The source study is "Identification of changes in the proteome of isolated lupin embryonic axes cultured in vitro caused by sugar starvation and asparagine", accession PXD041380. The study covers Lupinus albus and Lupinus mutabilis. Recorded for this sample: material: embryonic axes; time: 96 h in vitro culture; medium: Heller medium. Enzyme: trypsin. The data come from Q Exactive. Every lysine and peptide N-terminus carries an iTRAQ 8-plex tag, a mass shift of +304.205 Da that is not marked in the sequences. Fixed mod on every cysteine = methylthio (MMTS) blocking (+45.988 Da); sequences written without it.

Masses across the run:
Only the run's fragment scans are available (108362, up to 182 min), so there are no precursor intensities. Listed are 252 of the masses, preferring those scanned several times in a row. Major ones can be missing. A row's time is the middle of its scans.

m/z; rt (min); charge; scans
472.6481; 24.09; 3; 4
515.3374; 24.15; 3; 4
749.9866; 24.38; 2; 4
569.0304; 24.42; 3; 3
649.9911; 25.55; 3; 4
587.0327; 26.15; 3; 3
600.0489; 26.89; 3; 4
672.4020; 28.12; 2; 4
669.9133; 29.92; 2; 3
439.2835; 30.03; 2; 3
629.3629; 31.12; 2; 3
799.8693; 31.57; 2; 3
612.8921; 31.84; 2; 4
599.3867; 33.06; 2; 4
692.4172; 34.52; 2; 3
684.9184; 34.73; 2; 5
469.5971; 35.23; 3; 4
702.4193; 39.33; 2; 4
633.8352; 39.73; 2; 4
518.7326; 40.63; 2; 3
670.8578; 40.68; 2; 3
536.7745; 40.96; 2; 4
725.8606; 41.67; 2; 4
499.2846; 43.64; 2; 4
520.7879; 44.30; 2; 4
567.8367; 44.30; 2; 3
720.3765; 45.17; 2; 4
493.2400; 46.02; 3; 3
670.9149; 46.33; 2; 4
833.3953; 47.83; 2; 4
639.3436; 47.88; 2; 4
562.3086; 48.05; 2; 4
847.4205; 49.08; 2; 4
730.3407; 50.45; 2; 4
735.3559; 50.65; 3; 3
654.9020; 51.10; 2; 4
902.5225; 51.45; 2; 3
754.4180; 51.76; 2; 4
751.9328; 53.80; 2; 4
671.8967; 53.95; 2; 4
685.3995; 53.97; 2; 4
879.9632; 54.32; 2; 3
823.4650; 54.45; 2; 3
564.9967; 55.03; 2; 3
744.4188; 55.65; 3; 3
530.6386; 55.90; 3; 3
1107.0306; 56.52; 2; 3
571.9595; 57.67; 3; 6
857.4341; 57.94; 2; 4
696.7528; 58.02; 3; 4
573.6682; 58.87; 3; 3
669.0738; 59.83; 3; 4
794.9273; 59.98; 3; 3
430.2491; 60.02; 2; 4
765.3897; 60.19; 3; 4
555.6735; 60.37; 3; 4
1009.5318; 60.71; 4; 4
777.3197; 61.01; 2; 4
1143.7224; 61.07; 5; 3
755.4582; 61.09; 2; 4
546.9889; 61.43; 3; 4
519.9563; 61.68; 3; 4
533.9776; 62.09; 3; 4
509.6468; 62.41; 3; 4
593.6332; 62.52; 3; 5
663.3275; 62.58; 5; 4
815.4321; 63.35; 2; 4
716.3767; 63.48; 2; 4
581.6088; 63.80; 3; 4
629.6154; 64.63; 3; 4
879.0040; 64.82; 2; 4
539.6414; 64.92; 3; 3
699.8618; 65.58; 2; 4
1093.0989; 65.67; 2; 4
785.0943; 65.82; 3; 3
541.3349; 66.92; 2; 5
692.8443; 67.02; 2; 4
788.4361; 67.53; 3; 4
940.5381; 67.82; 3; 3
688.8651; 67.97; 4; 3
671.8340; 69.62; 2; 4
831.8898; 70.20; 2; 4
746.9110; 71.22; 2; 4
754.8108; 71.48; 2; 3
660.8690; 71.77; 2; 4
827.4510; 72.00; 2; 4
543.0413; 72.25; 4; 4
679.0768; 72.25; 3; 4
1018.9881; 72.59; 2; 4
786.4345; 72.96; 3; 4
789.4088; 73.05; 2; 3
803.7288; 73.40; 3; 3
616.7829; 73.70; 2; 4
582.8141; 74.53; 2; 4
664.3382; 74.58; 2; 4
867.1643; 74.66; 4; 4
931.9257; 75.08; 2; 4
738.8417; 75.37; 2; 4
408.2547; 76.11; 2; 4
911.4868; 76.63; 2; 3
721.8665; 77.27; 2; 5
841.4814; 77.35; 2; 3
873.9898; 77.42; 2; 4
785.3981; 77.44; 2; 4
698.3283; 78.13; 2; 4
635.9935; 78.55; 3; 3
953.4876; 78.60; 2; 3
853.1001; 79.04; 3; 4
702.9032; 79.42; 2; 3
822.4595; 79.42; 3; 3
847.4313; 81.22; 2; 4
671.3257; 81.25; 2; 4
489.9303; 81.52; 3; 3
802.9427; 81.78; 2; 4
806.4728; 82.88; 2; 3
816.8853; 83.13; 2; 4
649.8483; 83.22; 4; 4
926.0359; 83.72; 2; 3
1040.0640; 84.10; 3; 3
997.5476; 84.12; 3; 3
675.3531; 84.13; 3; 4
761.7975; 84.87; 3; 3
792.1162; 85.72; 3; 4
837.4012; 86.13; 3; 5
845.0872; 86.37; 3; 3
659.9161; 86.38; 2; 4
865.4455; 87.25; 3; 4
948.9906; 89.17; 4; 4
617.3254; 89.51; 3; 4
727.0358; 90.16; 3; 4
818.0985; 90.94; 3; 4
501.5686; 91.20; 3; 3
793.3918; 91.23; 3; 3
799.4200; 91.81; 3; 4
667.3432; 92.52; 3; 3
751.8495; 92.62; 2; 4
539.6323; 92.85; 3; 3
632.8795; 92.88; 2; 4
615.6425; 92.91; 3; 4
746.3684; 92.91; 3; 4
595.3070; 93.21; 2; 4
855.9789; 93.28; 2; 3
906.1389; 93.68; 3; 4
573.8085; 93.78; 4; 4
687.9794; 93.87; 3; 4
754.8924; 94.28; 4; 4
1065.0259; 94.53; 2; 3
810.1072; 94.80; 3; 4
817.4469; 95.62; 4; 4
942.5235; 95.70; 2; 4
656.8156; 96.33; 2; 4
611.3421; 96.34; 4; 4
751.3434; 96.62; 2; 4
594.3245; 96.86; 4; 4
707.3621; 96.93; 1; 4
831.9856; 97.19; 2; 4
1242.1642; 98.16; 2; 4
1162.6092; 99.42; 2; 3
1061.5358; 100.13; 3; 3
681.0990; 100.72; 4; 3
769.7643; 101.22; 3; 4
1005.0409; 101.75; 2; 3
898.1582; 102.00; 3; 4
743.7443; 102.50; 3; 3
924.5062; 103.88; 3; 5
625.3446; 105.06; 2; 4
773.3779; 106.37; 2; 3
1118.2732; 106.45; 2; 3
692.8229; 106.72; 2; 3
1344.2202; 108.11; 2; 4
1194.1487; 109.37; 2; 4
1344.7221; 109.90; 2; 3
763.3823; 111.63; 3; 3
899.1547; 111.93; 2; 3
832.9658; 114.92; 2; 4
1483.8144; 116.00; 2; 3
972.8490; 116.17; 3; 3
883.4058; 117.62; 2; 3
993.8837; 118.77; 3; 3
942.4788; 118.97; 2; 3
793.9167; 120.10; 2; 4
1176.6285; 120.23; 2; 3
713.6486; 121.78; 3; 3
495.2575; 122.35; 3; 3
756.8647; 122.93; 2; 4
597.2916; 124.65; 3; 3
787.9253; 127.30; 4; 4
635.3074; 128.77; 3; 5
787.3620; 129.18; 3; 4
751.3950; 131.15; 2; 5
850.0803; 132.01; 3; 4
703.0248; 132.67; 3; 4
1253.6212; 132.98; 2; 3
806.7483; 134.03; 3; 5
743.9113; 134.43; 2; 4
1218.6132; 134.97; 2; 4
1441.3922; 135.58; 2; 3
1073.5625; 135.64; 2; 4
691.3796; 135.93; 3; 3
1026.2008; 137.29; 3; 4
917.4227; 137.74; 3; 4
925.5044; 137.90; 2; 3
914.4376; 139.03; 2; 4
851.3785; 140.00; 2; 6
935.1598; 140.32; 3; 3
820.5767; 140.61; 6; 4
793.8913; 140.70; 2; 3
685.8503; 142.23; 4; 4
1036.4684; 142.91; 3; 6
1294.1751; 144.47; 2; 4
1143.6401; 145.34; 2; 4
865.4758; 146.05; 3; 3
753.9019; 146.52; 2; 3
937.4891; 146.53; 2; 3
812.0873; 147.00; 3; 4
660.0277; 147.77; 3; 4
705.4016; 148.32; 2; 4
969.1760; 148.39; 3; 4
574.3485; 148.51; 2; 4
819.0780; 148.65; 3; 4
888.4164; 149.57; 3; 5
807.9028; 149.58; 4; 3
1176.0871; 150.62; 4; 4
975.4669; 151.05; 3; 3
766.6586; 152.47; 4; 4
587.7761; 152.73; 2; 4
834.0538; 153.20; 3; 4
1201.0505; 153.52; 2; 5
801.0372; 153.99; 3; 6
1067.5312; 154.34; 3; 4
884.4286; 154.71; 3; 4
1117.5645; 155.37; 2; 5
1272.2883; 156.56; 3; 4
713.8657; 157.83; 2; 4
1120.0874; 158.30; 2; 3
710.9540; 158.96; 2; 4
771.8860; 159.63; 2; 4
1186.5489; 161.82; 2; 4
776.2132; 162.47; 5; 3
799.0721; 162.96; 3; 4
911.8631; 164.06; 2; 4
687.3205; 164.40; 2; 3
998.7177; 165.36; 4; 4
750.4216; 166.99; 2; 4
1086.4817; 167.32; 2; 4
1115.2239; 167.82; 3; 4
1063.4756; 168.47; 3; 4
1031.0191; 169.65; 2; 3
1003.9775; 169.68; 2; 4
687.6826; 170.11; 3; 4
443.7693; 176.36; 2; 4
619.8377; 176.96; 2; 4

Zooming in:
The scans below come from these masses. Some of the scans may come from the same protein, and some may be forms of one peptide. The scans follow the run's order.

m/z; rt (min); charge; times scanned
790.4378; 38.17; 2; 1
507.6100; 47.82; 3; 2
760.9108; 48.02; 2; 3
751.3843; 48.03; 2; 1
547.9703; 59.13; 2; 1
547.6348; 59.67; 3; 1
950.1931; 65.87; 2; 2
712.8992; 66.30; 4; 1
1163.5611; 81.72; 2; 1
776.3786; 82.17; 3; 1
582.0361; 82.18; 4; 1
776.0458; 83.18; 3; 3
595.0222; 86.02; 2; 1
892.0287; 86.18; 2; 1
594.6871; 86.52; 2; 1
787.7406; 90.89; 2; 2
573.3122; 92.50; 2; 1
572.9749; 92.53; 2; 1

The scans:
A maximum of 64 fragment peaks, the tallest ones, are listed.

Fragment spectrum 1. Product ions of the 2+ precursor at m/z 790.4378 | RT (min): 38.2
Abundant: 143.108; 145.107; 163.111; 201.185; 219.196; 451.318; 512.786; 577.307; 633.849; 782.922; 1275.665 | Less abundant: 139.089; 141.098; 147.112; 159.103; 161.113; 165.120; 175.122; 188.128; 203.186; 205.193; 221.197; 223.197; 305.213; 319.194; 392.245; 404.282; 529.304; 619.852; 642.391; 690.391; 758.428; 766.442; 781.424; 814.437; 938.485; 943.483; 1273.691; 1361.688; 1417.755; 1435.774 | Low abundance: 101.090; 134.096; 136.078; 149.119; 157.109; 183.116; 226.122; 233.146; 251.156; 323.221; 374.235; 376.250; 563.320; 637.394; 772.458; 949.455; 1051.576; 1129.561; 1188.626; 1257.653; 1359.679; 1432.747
Assignment: SHLGN(+0.98)EWK
Confidence: very high, 98%
Competing matches: none
Source protein: Putative ribosomal protein S12/S23 (Lalb_Chr25g0289261, A0A6A4MNG7, Lupinus albus)
Peak identities: whole tag = 305.213, b1 = 392.245, y1 = 451.318, b2 = 529.304, y2 = 637.394, b3 = 642.391, y3 = 766.442, b5 = 814.437, y5 = 938.485, b6 = 943.483, y6 = 1051.576, b7 = 1129.561, y7 = 1188.626

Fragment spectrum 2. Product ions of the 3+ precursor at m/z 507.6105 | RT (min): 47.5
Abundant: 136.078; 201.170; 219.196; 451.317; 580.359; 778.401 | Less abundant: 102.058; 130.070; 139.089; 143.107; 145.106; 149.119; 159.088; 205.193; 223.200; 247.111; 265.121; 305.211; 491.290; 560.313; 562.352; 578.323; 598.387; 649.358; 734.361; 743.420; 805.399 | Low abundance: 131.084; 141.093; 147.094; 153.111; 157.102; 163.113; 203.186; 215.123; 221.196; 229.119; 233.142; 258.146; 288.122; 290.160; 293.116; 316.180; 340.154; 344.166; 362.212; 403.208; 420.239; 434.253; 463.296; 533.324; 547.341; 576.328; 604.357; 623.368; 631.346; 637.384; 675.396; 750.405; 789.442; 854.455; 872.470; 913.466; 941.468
Assignment: WSAEYEK
Confidence: very high, 99%
Competing matches: none
Source protein: Bet v I/Major latex protein domain-containing protein (LLUT_LOCUS15104, A0AAV1WY15, Lupinus luteus)
Peak identities: whole tag = 305.211, y1 = 451.317, a1 = 463.296, b1 = 491.290, b2-H2O = 560.313, y2-H2O = 562.352, b2 = 578.323, y2 = 580.359, b3-H2O = 631.346, b3 = 649.358, y3 = 743.420, a4 = 750.405, b4 = 778.401, y4-H2O = 854.455, y4 = 872.470, a5 = 913.466, b5 = 941.468

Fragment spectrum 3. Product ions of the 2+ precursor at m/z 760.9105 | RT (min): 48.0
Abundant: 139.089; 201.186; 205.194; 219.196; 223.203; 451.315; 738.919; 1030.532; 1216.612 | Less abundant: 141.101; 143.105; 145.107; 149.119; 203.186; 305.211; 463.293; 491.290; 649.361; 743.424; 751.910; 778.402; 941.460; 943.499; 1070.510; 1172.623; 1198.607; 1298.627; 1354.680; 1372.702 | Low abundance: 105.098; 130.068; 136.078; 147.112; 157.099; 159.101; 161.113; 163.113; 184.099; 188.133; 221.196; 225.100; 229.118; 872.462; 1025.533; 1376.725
The same neutral mass as scan 2, at another charge and at about the same time. Shared peaks include scan 2's b1, b3, b4, b5, y1, y3 and y4.
Assignment: WSAEYEK
Confidence: very high, 99%
Competing matches: none
Source protein: Bet v I/Major latex protein domain-containing protein (LLUT_LOCUS15104, A0AAV1WY15, Lupinus luteus)
Peak identities: immonium Y = 136.078, whole tag = 305.211, y1 = 451.315, a1 = 463.293, b1 = 491.290, b3 = 649.361, y3 = 743.424, precursor-H2O^2 = 751.910, b4 = 778.402, y4 = 872.462, b5 = 941.460, y5 = 943.499, y6 = 1030.532, b6 = 1070.510

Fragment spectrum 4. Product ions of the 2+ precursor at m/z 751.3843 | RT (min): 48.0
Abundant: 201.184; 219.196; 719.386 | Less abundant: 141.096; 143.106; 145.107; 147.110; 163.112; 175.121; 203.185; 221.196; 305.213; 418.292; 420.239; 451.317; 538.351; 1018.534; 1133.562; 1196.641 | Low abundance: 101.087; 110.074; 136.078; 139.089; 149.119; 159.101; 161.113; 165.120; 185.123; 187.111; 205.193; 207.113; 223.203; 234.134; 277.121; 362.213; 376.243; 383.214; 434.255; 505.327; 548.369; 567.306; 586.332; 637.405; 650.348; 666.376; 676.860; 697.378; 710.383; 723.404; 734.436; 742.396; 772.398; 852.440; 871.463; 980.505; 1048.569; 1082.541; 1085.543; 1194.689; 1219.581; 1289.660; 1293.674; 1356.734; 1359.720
Assignment: DFVGEQM(+15.99)SLR
Confidence: high, 90%
Competing matches: none
Source protein: Glutathione reductase (Lalb_Chr06g0162651, A0A6A4QB27, Lupinus albus)
Peak identities: y1 = 175.121, whole tag = 305.213, b1 = 420.239, b2 = 567.306, y5-CH4SO = 586.332, b3 = 666.376, precursor-CH4SO^2 = 719.386, b4 = 723.404, y7-CH4SO = 772.398, b5 = 852.440, y8-CH4SO = 871.463, b6 = 980.505, y9-CH4SO = 1018.534, y9 = 1082.541

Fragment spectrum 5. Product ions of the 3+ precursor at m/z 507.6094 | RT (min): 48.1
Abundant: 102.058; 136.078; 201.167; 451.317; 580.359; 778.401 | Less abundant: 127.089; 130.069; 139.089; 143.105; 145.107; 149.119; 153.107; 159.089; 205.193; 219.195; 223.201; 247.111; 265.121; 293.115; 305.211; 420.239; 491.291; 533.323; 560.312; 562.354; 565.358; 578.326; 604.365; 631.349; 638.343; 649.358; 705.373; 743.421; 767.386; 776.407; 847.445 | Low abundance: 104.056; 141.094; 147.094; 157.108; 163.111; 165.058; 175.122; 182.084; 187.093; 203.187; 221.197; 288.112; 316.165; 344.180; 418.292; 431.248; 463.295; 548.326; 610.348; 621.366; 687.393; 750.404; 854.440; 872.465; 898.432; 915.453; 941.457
The same neutral mass as scan 3, at another charge and at about the same time. Shared peaks include scan 3's b1, b3, b4, b5, y1, y3 and y4.
Assignment: WSAEYEK
Confidence: very high, 99%
Competing matches: none
Source protein: Bet v I/Major latex protein domain-containing protein (LLUT_LOCUS15104, A0AAV1WY15, Lupinus luteus)
Peak identities: immonium W = 159.089, whole tag = 305.211, y6^3 = 344.180, y1 = 451.317, a1 = 463.295, b1 = 491.291, b2-H2O = 560.312, y2-H2O = 562.354, b2 = 578.326, y2 = 580.359, a3 = 621.366, b3-H2O = 631.349, b3 = 649.358, y3 = 743.421, a4 = 750.404, b4 = 778.401, y4 = 872.465, b5 = 941.457

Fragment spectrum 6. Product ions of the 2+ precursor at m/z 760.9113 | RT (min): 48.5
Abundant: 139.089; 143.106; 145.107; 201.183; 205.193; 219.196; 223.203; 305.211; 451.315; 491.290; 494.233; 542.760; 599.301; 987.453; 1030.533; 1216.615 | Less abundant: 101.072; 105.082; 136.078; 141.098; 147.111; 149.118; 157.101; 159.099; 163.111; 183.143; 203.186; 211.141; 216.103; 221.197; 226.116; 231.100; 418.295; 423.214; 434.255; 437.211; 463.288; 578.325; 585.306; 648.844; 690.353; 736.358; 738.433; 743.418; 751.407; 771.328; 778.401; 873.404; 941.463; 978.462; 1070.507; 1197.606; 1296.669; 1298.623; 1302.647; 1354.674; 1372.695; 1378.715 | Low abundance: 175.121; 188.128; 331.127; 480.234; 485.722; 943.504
The same precursor as scan 3. The peaks in common include scan 3's b1, b4, b5, b6, y1, y3, y5 and y6.
Assignment: WSAEYEK
Confidence: very high, 99%
Competing matches: none
Source protein: Bet v I/Major latex protein domain-containing protein (LLUT_LOCUS15104, A0AAV1WY15, Lupinus luteus)
Peak identities: whole tag = 305.211, y1 = 451.315, b1 = 491.290, b2 = 578.325, y3 = 743.418, b4 = 778.401, b5 = 941.463, y5 = 943.504, y6 = 1030.533, b6 = 1070.507

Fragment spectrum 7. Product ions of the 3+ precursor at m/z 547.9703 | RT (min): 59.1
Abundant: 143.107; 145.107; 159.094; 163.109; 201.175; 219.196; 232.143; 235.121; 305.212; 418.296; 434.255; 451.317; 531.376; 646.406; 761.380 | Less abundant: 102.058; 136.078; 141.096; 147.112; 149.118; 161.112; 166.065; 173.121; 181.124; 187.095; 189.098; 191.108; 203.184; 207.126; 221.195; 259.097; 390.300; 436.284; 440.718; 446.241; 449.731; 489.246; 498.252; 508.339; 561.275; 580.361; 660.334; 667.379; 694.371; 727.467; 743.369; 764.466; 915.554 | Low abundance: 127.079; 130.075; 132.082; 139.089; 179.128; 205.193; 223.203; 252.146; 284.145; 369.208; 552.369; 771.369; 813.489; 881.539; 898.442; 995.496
Assignment: IIDPHTVDVDGR as its M+1 isotope
Confidence: very high, 99%
Competing matches: none
Source protein: Glutathione reductase (Lalb_Chr06g0162651, A0A6A4QB27, Lupinus albus)
Peak identities: y2 = 232.143, whole tag = 305.212, a1 = 390.300, b1 = 418.296, y8-H2O^2 = 440.718, y4 = 446.241, y8^2 = 449.731, y9-H2O^2 = 489.246, y9^2 = 498.252, b2 = 531.376, b3 = 646.406, y6 = 660.334, y7-H2O = 743.369, y7 = 761.380, y8 = 898.442, y9 = 995.496

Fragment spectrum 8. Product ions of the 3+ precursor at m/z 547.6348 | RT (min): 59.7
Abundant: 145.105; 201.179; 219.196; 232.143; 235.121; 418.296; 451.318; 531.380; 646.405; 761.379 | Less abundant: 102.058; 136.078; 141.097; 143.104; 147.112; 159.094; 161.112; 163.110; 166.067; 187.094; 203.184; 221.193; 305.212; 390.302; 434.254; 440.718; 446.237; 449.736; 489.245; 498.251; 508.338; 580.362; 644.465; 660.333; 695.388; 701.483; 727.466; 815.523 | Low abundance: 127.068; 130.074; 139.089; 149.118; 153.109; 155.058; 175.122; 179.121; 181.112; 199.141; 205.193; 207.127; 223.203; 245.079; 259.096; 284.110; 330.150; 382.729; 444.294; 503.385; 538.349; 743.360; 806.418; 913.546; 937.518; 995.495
Assignment: IIDPHTVDVDGR
Confidence: very high, 99%
Competing matches: none
Source protein: Glutathione reductase (Lalb_Chr06g0162651, A0A6A4QB27, Lupinus albus)
Peak identities: y1 = 175.122, y2 = 232.143, whole tag = 305.212, a1 = 390.302, b1 = 418.296, y8-H2O^2 = 440.718, y4 = 446.237, y9-H2O^2 = 489.245, y9^2 = 498.251, a2 = 503.385, b2 = 531.380, b3 = 646.405, y6 = 660.333, y7-H2O = 743.360, y7 = 761.379, y9 = 995.495

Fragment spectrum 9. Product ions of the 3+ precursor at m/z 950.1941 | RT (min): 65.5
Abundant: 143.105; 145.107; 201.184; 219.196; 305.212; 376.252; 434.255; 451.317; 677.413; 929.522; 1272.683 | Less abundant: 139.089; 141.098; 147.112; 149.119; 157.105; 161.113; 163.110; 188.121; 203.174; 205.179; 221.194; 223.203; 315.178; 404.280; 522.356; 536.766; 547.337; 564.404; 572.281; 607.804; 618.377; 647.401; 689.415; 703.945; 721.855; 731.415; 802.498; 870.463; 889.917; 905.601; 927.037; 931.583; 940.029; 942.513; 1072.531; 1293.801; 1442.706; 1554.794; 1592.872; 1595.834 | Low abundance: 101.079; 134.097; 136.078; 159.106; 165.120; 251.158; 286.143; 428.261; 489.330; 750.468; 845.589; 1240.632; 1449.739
Assignment: EHAIDSDAALDLPSKPEK
Confidence: very high, 99%
Competing matches: none
Source protein: Glutathione reductase (Lalb_Chr06g0162651, A0A6A4QB27, Lupinus albus)
Peak identities: whole tag = 305.212, b1 = 434.255, y1 = 451.317, b7^2 = 536.766, b8^2 = 572.281, b9^2 = 607.804, y6^2 = 647.401, y3 = 677.413, y7^2 = 703.945, b11^2 = 721.855, b5 = 870.463, b7 = 1072.531, y6 = 1293.801, b11 = 1442.706

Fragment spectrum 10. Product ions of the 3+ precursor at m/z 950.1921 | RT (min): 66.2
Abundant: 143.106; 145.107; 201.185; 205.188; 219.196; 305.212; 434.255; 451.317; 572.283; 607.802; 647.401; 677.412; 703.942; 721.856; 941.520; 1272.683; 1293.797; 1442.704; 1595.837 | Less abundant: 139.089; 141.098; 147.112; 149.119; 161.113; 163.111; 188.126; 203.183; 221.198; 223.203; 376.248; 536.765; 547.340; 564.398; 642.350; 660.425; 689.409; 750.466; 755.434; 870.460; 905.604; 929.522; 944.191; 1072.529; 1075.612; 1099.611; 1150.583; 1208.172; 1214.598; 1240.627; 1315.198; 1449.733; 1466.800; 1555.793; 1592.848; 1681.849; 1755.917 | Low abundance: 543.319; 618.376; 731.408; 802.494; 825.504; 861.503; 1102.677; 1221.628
The same precursor as scan 9. Shared peaks include scan 9's b9^2, b11, b11^2, y1, y3, y6, y6^2 and y7^2.
Assignment: EHAIDSDAALDLPSKPEK
Confidence: high, 90%
Competing matches: none
Source protein: Glutathione reductase (Lalb_Chr06g0162651, A0A6A4QB27, Lupinus albus)
Peak identities: whole tag = 305.212, b1 = 434.255, y1 = 451.317, b7^2 = 536.765, a2 = 543.319, b8^2 = 572.283, b9^2 = 607.802, b3 = 642.350, y6^2 = 647.401, y3 = 677.412, y7^2 = 703.942, b11^2 = 721.856, b4 = 755.434, b5 = 870.460, precursor-H2O^3 = 944.191, b7 = 1072.529, y17^2 = 1208.172, b9 = 1214.598, y6 = 1293.797, b11 = 1442.704, b12 = 1555.793

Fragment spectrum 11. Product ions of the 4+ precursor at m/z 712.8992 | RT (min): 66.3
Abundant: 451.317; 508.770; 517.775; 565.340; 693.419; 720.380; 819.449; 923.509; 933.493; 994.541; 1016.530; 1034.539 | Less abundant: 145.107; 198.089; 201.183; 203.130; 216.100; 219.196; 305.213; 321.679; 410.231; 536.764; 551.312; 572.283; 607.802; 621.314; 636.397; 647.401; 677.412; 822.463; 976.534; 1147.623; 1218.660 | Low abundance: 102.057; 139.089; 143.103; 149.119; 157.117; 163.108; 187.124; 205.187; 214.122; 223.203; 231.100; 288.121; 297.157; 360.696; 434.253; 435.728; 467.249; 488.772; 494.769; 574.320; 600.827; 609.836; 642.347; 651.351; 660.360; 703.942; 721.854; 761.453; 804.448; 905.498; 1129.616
The same neutral mass as scan 9, at another charge. Shared peaks include scan 9's b7^2, b8^2, b9^2, b11^2, y1, y3, y6^2 and y7^2.
Assignment: EHAIDSDAALDLPSKPEK
Confidence: high, 90%
Competing matches: none
Source protein: Glutathione reductase (Lalb_Chr06g0162651, A0A6A4QB27, Lupinus albus)
Peak identities: whole tag = 305.213, b3^2 = 321.679, b1 = 434.253, b5^2 = 435.728, y1 = 451.317, b7^2 = 536.764, b8^2 = 572.283, b9^2 = 607.802, b3 = 642.347, y6^2 = 647.401, y3 = 677.412, y7^2 = 703.942, b11^2 = 721.854, y8^2 = 761.453

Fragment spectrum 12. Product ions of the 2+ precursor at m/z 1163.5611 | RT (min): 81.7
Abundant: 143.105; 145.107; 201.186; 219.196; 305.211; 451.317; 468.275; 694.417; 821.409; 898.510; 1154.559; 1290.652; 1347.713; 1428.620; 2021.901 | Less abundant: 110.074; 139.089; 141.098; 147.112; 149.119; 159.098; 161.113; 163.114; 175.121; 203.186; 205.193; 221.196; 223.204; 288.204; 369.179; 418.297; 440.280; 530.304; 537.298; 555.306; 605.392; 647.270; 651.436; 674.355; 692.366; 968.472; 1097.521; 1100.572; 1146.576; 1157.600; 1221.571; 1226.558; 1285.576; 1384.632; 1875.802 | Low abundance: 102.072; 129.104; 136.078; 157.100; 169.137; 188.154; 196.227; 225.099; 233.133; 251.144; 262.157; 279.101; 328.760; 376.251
Assignment: YSHEFEESN(+0.98)GFGWK
Confidence: very high, 99%
Competing matches: none
Source protein: Glutathione reductase (Lalb_Chr06g0162651, A0A6A4QB27, Lupinus albus)
Peak identities: immonium Y = 136.078, whole tag = 305.211, a1 = 440.280, y1 = 451.317, b1 = 468.275, b2-H2O = 537.298, b2 = 555.306, b3-H2O = 674.355, b3 = 692.366, y3 = 694.417, b4 = 821.409, y5 = 898.510, b5 = 968.472, b6 = 1097.521, y7 = 1100.572, precursor-H2O^2 = 1154.559, b7 = 1226.558, b9 = 1428.620, b13 = 1875.802

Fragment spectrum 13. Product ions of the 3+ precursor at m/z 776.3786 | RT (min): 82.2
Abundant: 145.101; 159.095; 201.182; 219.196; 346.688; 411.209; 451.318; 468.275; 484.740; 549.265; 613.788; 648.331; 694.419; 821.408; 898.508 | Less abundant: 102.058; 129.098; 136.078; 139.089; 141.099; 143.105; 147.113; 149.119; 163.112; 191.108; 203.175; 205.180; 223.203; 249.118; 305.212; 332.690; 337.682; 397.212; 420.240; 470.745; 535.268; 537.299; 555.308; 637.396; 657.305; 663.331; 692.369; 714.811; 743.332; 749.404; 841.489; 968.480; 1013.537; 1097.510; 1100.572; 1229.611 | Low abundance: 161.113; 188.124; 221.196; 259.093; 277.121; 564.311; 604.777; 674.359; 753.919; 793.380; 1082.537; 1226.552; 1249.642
Assignment: YSHEFEESN(+0.98)GFGWK as its M+1 isotope
Confidence: high, 90%
Competing matches: none
Source protein: Glutathione reductase (Lalb_Chr06g0162651, A0A6A4QB27, Lupinus albus)
Peak identities: immonium Y = 136.078, internal-EE = 259.093, internal-EF = 277.121, whole tag = 305.212, b3-H2O^2 = 337.682, b3^2 = 346.688, b4^2 = 411.209, y1 = 451.318, b1 = 468.275, b5^2 = 484.740, b2-H2O = 537.299, b6^2 = 549.265, b2 = 555.308, b7-H2O^2 = 604.777, b7^2 = 613.788, y2 = 637.396, b8^2 = 657.305, b3-H2O = 674.359, b3 = 692.369, y3 = 694.419, b9^2 = 714.811, b10^2 = 743.332, b4 = 821.408, y4 = 841.489, y5 = 898.508, b5 = 968.480, y6 = 1013.537, b6 = 1097.510, y7 = 1100.572, b7 = 1226.552, y8 = 1229.611

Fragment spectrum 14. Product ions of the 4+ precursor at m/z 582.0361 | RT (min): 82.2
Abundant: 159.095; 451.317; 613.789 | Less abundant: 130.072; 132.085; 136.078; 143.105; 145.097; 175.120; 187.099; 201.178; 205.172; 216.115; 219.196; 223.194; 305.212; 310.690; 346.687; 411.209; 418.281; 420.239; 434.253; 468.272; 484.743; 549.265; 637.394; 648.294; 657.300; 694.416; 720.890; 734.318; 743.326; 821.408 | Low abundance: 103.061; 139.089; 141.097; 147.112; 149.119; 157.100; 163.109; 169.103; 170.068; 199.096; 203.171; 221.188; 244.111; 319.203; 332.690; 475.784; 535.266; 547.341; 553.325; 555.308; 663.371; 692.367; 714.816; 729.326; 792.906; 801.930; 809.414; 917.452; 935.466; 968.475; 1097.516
Relative to scan 12, the neutral mass is about 0.99 Da lighter. Recurring here: that scan's b1, b2, b3, b4, b5, b6, y1 and y3.
Assignment: YSHEFEESNGFGWK
Confidence: high, 90%
Competing matches: none
Source protein: Glutathione reductase (Lalb_Chr06g0162651, A0A6A4QB27, Lupinus albus)
Peak identities: immonium Y = 136.078, immonium W = 159.095, whole tag = 305.212, y2-NH3^2 = 310.690, y2^2 = 319.203, b3^2 = 346.687, b4^2 = 411.209, y1 = 451.317, b1 = 468.272, b5^2 = 484.743, b6^2 = 549.265, b2 = 555.308, b7^2 = 613.789, y2 = 637.394, b8-H2O^2 = 648.294, b8^2 = 657.300, b3 = 692.367, y3 = 694.416, b10-NH3^2 = 734.318, b4 = 821.408, b5 = 968.475, b6 = 1097.516

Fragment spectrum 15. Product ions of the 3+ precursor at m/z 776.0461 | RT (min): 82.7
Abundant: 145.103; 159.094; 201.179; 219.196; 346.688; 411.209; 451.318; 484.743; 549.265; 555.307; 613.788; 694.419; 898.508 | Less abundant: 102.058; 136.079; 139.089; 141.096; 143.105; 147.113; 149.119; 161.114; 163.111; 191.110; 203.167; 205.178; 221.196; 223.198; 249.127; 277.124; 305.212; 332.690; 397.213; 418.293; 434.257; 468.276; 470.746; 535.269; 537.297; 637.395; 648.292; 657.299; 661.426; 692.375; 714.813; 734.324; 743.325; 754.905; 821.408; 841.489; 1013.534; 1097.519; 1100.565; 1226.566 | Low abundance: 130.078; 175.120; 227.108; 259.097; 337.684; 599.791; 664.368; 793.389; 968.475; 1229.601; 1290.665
Same neutral mass as scan 12, at another charge. Shared peaks include that scan's b4, b5, b6, b7, y1, y3, y5 and y7.
Assignment: YSHEFEESN(+0.98)GFGWK
Confidence: very high, 99%
Competing matches: none
Source protein: Glutathione reductase (Lalb_Chr06g0162651, A0A6A4QB27, Lupinus albus)
Peak identities: immonium W = 159.094, whole tag = 305.212, b3-H2O^2 = 337.684, b3^2 = 346.688, b4^2 = 411.209, y1 = 451.318, b1 = 468.276, b5^2 = 484.743, b2-H2O = 537.297, b6^2 = 549.265, b2 = 555.307, b7^2 = 613.788, y2 = 637.395, b8-H2O^2 = 648.292, b8^2 = 657.299, a3 = 664.368, b3 = 692.375, y3 = 694.419, b9^2 = 714.813, b10-H2O^2 = 734.324, b10^2 = 743.325, b4 = 821.408, y4 = 841.489, y5 = 898.508, b5 = 968.475, y6 = 1013.534, b6 = 1097.519, y7 = 1100.565, b7 = 1226.566, y8 = 1229.601

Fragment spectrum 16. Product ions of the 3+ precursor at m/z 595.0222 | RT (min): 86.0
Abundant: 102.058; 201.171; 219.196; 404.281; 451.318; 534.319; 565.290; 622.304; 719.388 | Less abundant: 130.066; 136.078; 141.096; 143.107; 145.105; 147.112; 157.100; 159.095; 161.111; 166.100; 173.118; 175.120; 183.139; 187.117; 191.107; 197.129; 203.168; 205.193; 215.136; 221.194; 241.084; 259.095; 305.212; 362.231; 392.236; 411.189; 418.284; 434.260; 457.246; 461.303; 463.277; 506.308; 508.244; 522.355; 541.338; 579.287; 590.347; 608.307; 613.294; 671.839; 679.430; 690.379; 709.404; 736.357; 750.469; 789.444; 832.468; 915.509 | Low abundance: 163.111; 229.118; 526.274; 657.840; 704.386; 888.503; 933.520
Assignment: GVEELTVADIK as its M+1 isotope
Confidence: very high, 99%
Competing matches: none
Source protein: Uncharacterized protein (Lalb_Chr07g0184081, A0A6A4Q936, Lupinus albus)
Peak identities: whole tag = 305.212, b1 = 362.231, y1 = 451.318, b2 = 461.303, b3 = 590.347, y3 = 679.430, b4 = 719.388, y4 = 750.469, b5 = 832.468, b6-H2O = 915.509, b6 = 933.520

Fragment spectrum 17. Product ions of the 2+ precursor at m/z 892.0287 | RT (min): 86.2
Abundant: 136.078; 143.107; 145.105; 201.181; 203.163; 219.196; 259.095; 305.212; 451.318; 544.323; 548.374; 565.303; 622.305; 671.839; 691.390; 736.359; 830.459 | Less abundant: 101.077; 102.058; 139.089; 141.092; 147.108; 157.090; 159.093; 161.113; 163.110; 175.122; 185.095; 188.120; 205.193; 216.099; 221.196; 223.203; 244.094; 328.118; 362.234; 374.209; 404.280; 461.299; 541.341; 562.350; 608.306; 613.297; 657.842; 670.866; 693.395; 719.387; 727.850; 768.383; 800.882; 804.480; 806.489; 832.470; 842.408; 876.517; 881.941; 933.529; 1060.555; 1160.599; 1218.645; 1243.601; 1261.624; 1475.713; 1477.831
Assignment: GVEELTVADIK as its M+1 isotope
Confidence: moderate, 80%
Competing matches: other (very low, 20%)
Source protein: Uncharacterized protein (Lalb_Chr07g0184081, A0A6A4Q936, Lupinus albus), if the peptide is right
Peak identities: whole tag = 305.212, b1 = 362.234, y1 = 451.318, b2 = 461.299, a3 = 562.350, a4 = 691.390, b4 = 719.387, a5 = 804.480, b5 = 832.470, b9 = 1218.645

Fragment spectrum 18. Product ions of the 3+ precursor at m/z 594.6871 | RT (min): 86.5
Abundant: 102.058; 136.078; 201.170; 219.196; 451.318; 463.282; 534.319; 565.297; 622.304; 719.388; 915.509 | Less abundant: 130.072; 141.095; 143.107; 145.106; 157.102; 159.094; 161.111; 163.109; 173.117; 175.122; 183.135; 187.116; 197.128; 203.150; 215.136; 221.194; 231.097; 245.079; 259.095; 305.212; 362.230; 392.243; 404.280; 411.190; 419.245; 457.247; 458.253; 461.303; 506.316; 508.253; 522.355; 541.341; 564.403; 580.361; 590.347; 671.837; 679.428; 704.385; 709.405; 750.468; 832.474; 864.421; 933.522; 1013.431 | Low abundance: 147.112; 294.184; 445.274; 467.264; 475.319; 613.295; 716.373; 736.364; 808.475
Assignment: GVEELTVADIK
Confidence: very high, 99%
Competing matches: none
Source protein: Uncharacterized protein (Lalb_Chr07g0184081, A0A6A4Q936, Lupinus albus)
Peak identities: whole tag = 305.212, y1 = 451.318, b2 = 461.303, y2 = 564.403, b3 = 590.347, y3 = 679.428, b4 = 719.388, y4 = 750.468, b5 = 832.474, b6-H2O = 915.509, b6 = 933.522

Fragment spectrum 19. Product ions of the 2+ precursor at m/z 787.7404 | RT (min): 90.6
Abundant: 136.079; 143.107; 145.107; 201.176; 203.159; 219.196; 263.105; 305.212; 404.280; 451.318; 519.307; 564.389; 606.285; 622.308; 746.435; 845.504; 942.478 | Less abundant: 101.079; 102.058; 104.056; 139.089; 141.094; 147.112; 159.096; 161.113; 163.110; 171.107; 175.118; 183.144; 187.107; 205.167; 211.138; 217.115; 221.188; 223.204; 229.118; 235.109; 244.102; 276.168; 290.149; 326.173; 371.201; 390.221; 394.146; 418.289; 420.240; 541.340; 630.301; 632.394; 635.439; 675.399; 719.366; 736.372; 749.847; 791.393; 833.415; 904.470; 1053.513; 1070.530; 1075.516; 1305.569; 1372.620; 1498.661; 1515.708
Assignment: no reliable match

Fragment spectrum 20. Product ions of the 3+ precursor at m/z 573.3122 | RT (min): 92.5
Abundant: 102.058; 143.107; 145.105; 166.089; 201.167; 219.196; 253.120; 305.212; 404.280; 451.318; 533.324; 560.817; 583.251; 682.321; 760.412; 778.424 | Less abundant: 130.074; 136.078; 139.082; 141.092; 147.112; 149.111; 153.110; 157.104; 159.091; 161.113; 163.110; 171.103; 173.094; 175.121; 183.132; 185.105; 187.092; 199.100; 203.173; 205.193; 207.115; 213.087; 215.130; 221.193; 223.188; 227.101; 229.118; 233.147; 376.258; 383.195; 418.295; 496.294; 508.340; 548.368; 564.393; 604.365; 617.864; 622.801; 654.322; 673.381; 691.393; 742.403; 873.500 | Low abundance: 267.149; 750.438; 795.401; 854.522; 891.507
Assignment: CEVIDGGELK as its M+1 isotope
Confidence: very high, 98%
Competing matches: none
Source protein: Pyruvate kinase (Lalb_Chr01g0009691, A0A6A4R6U8, Lupinus albus)
Peak identities: whole tag = 305.212, y1 = 451.318, y2 = 564.393, b2 = 583.251, a3 = 654.322, b3 = 682.321, b4 = 795.401

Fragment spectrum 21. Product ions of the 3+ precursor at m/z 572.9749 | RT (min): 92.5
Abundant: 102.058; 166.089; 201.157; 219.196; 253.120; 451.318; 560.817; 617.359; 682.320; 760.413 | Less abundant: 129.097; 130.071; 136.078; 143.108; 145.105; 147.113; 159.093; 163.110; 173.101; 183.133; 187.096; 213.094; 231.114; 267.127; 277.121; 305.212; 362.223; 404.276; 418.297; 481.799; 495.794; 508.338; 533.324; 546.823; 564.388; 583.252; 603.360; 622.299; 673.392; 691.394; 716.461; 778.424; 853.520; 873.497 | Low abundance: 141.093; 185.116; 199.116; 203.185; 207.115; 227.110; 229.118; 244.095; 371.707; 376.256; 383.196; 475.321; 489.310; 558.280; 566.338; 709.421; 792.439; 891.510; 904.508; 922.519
Assignment: CEVIDGGELK
Confidence: moderate, 70%
Competing matches: other (very low, 30%)
Source protein: Pyruvate kinase (Lalb_Chr01g0009691, A0A6A4R6U8, Lupinus albus), if the peptide is right
Peak identities: whole tag = 305.212, y1 = 451.318, b2 = 583.252, b3 = 682.320, y6-H2O = 904.508, y6 = 922.519

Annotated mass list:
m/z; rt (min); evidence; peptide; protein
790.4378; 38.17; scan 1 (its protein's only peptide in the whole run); SHLGN(+0.98)EWK; Putative ribosomal protein S12/S23 (A0A6A4MNG7) (rests on one peptide)
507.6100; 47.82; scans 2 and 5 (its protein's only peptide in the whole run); WSAEYEK; Bet v I/Major latex protein domain-containing protein (A0AAV1WY15) (rests on one peptide)
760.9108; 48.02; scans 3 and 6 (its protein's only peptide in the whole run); WSAEYEK; Bet v I/Major latex protein domain-containing protein (A0AAV1WY15) (rests on one peptide)
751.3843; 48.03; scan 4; DFVGEQM(+15.99)SLR; Glutathione reductase (A0A6A4QB27)
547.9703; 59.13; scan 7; IIDPHTVDVDGR as its M+1 isotope; Glutathione reductase (A0A6A4QB27)
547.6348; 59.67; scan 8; IIDPHTVDVDGR; Glutathione reductase (A0A6A4QB27)
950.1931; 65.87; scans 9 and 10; EHAIDSDAALDLPSKPEK; Glutathione reductase (A0A6A4QB27)
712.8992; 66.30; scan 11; EHAIDSDAALDLPSKPEK; Glutathione reductase (A0A6A4QB27)
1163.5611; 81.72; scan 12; YSHEFEESN(+0.98)GFGWK; Glutathione reductase (A0A6A4QB27)
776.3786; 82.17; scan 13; YSHEFEESN(+0.98)GFGWK as its M+1 isotope; Glutathione reductase (A0A6A4QB27)
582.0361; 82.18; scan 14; YSHEFEESNGFGWK; Glutathione reductase (A0A6A4QB27)
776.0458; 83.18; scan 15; YSHEFEESN(+0.98)GFGWK; Glutathione reductase (A0A6A4QB27)
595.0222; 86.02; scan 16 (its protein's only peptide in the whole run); GVEELTVADIK as its M+1 isotope; Uncharacterized protein (A0A6A4Q936) (rests on one peptide)
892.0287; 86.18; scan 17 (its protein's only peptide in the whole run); GVEELTVADIK as its M+1 isotope (uncertain); Uncharacterized protein (A0A6A4Q936), if the peptide is right (rests on one peptide)
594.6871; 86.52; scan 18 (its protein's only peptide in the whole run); GVEELTVADIK; Uncharacterized protein (A0A6A4Q936) (rests on one peptide)
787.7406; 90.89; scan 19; unknown; -
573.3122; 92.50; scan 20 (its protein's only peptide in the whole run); CEVIDGGELK as its M+1 isotope; Pyruvate kinase (A0A6A4R6U8) (rests on one peptide)
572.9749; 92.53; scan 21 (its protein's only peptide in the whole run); CEVIDGGELK (uncertain); Pyruvate kinase (A0A6A4R6U8), if the peptide is right (rests on one peptide)

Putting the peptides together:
- Scans 4, 7, 8, 9, 10, 11, 12, 13, 14 and 15: 4 peptides of Glutathione reductase (Lalb_Chr06g0162651, A0A6A4QB27, Lupinus albus). These scans cover residues 136-149, 194-205, 229-246 and 289-298 of its 550 residues.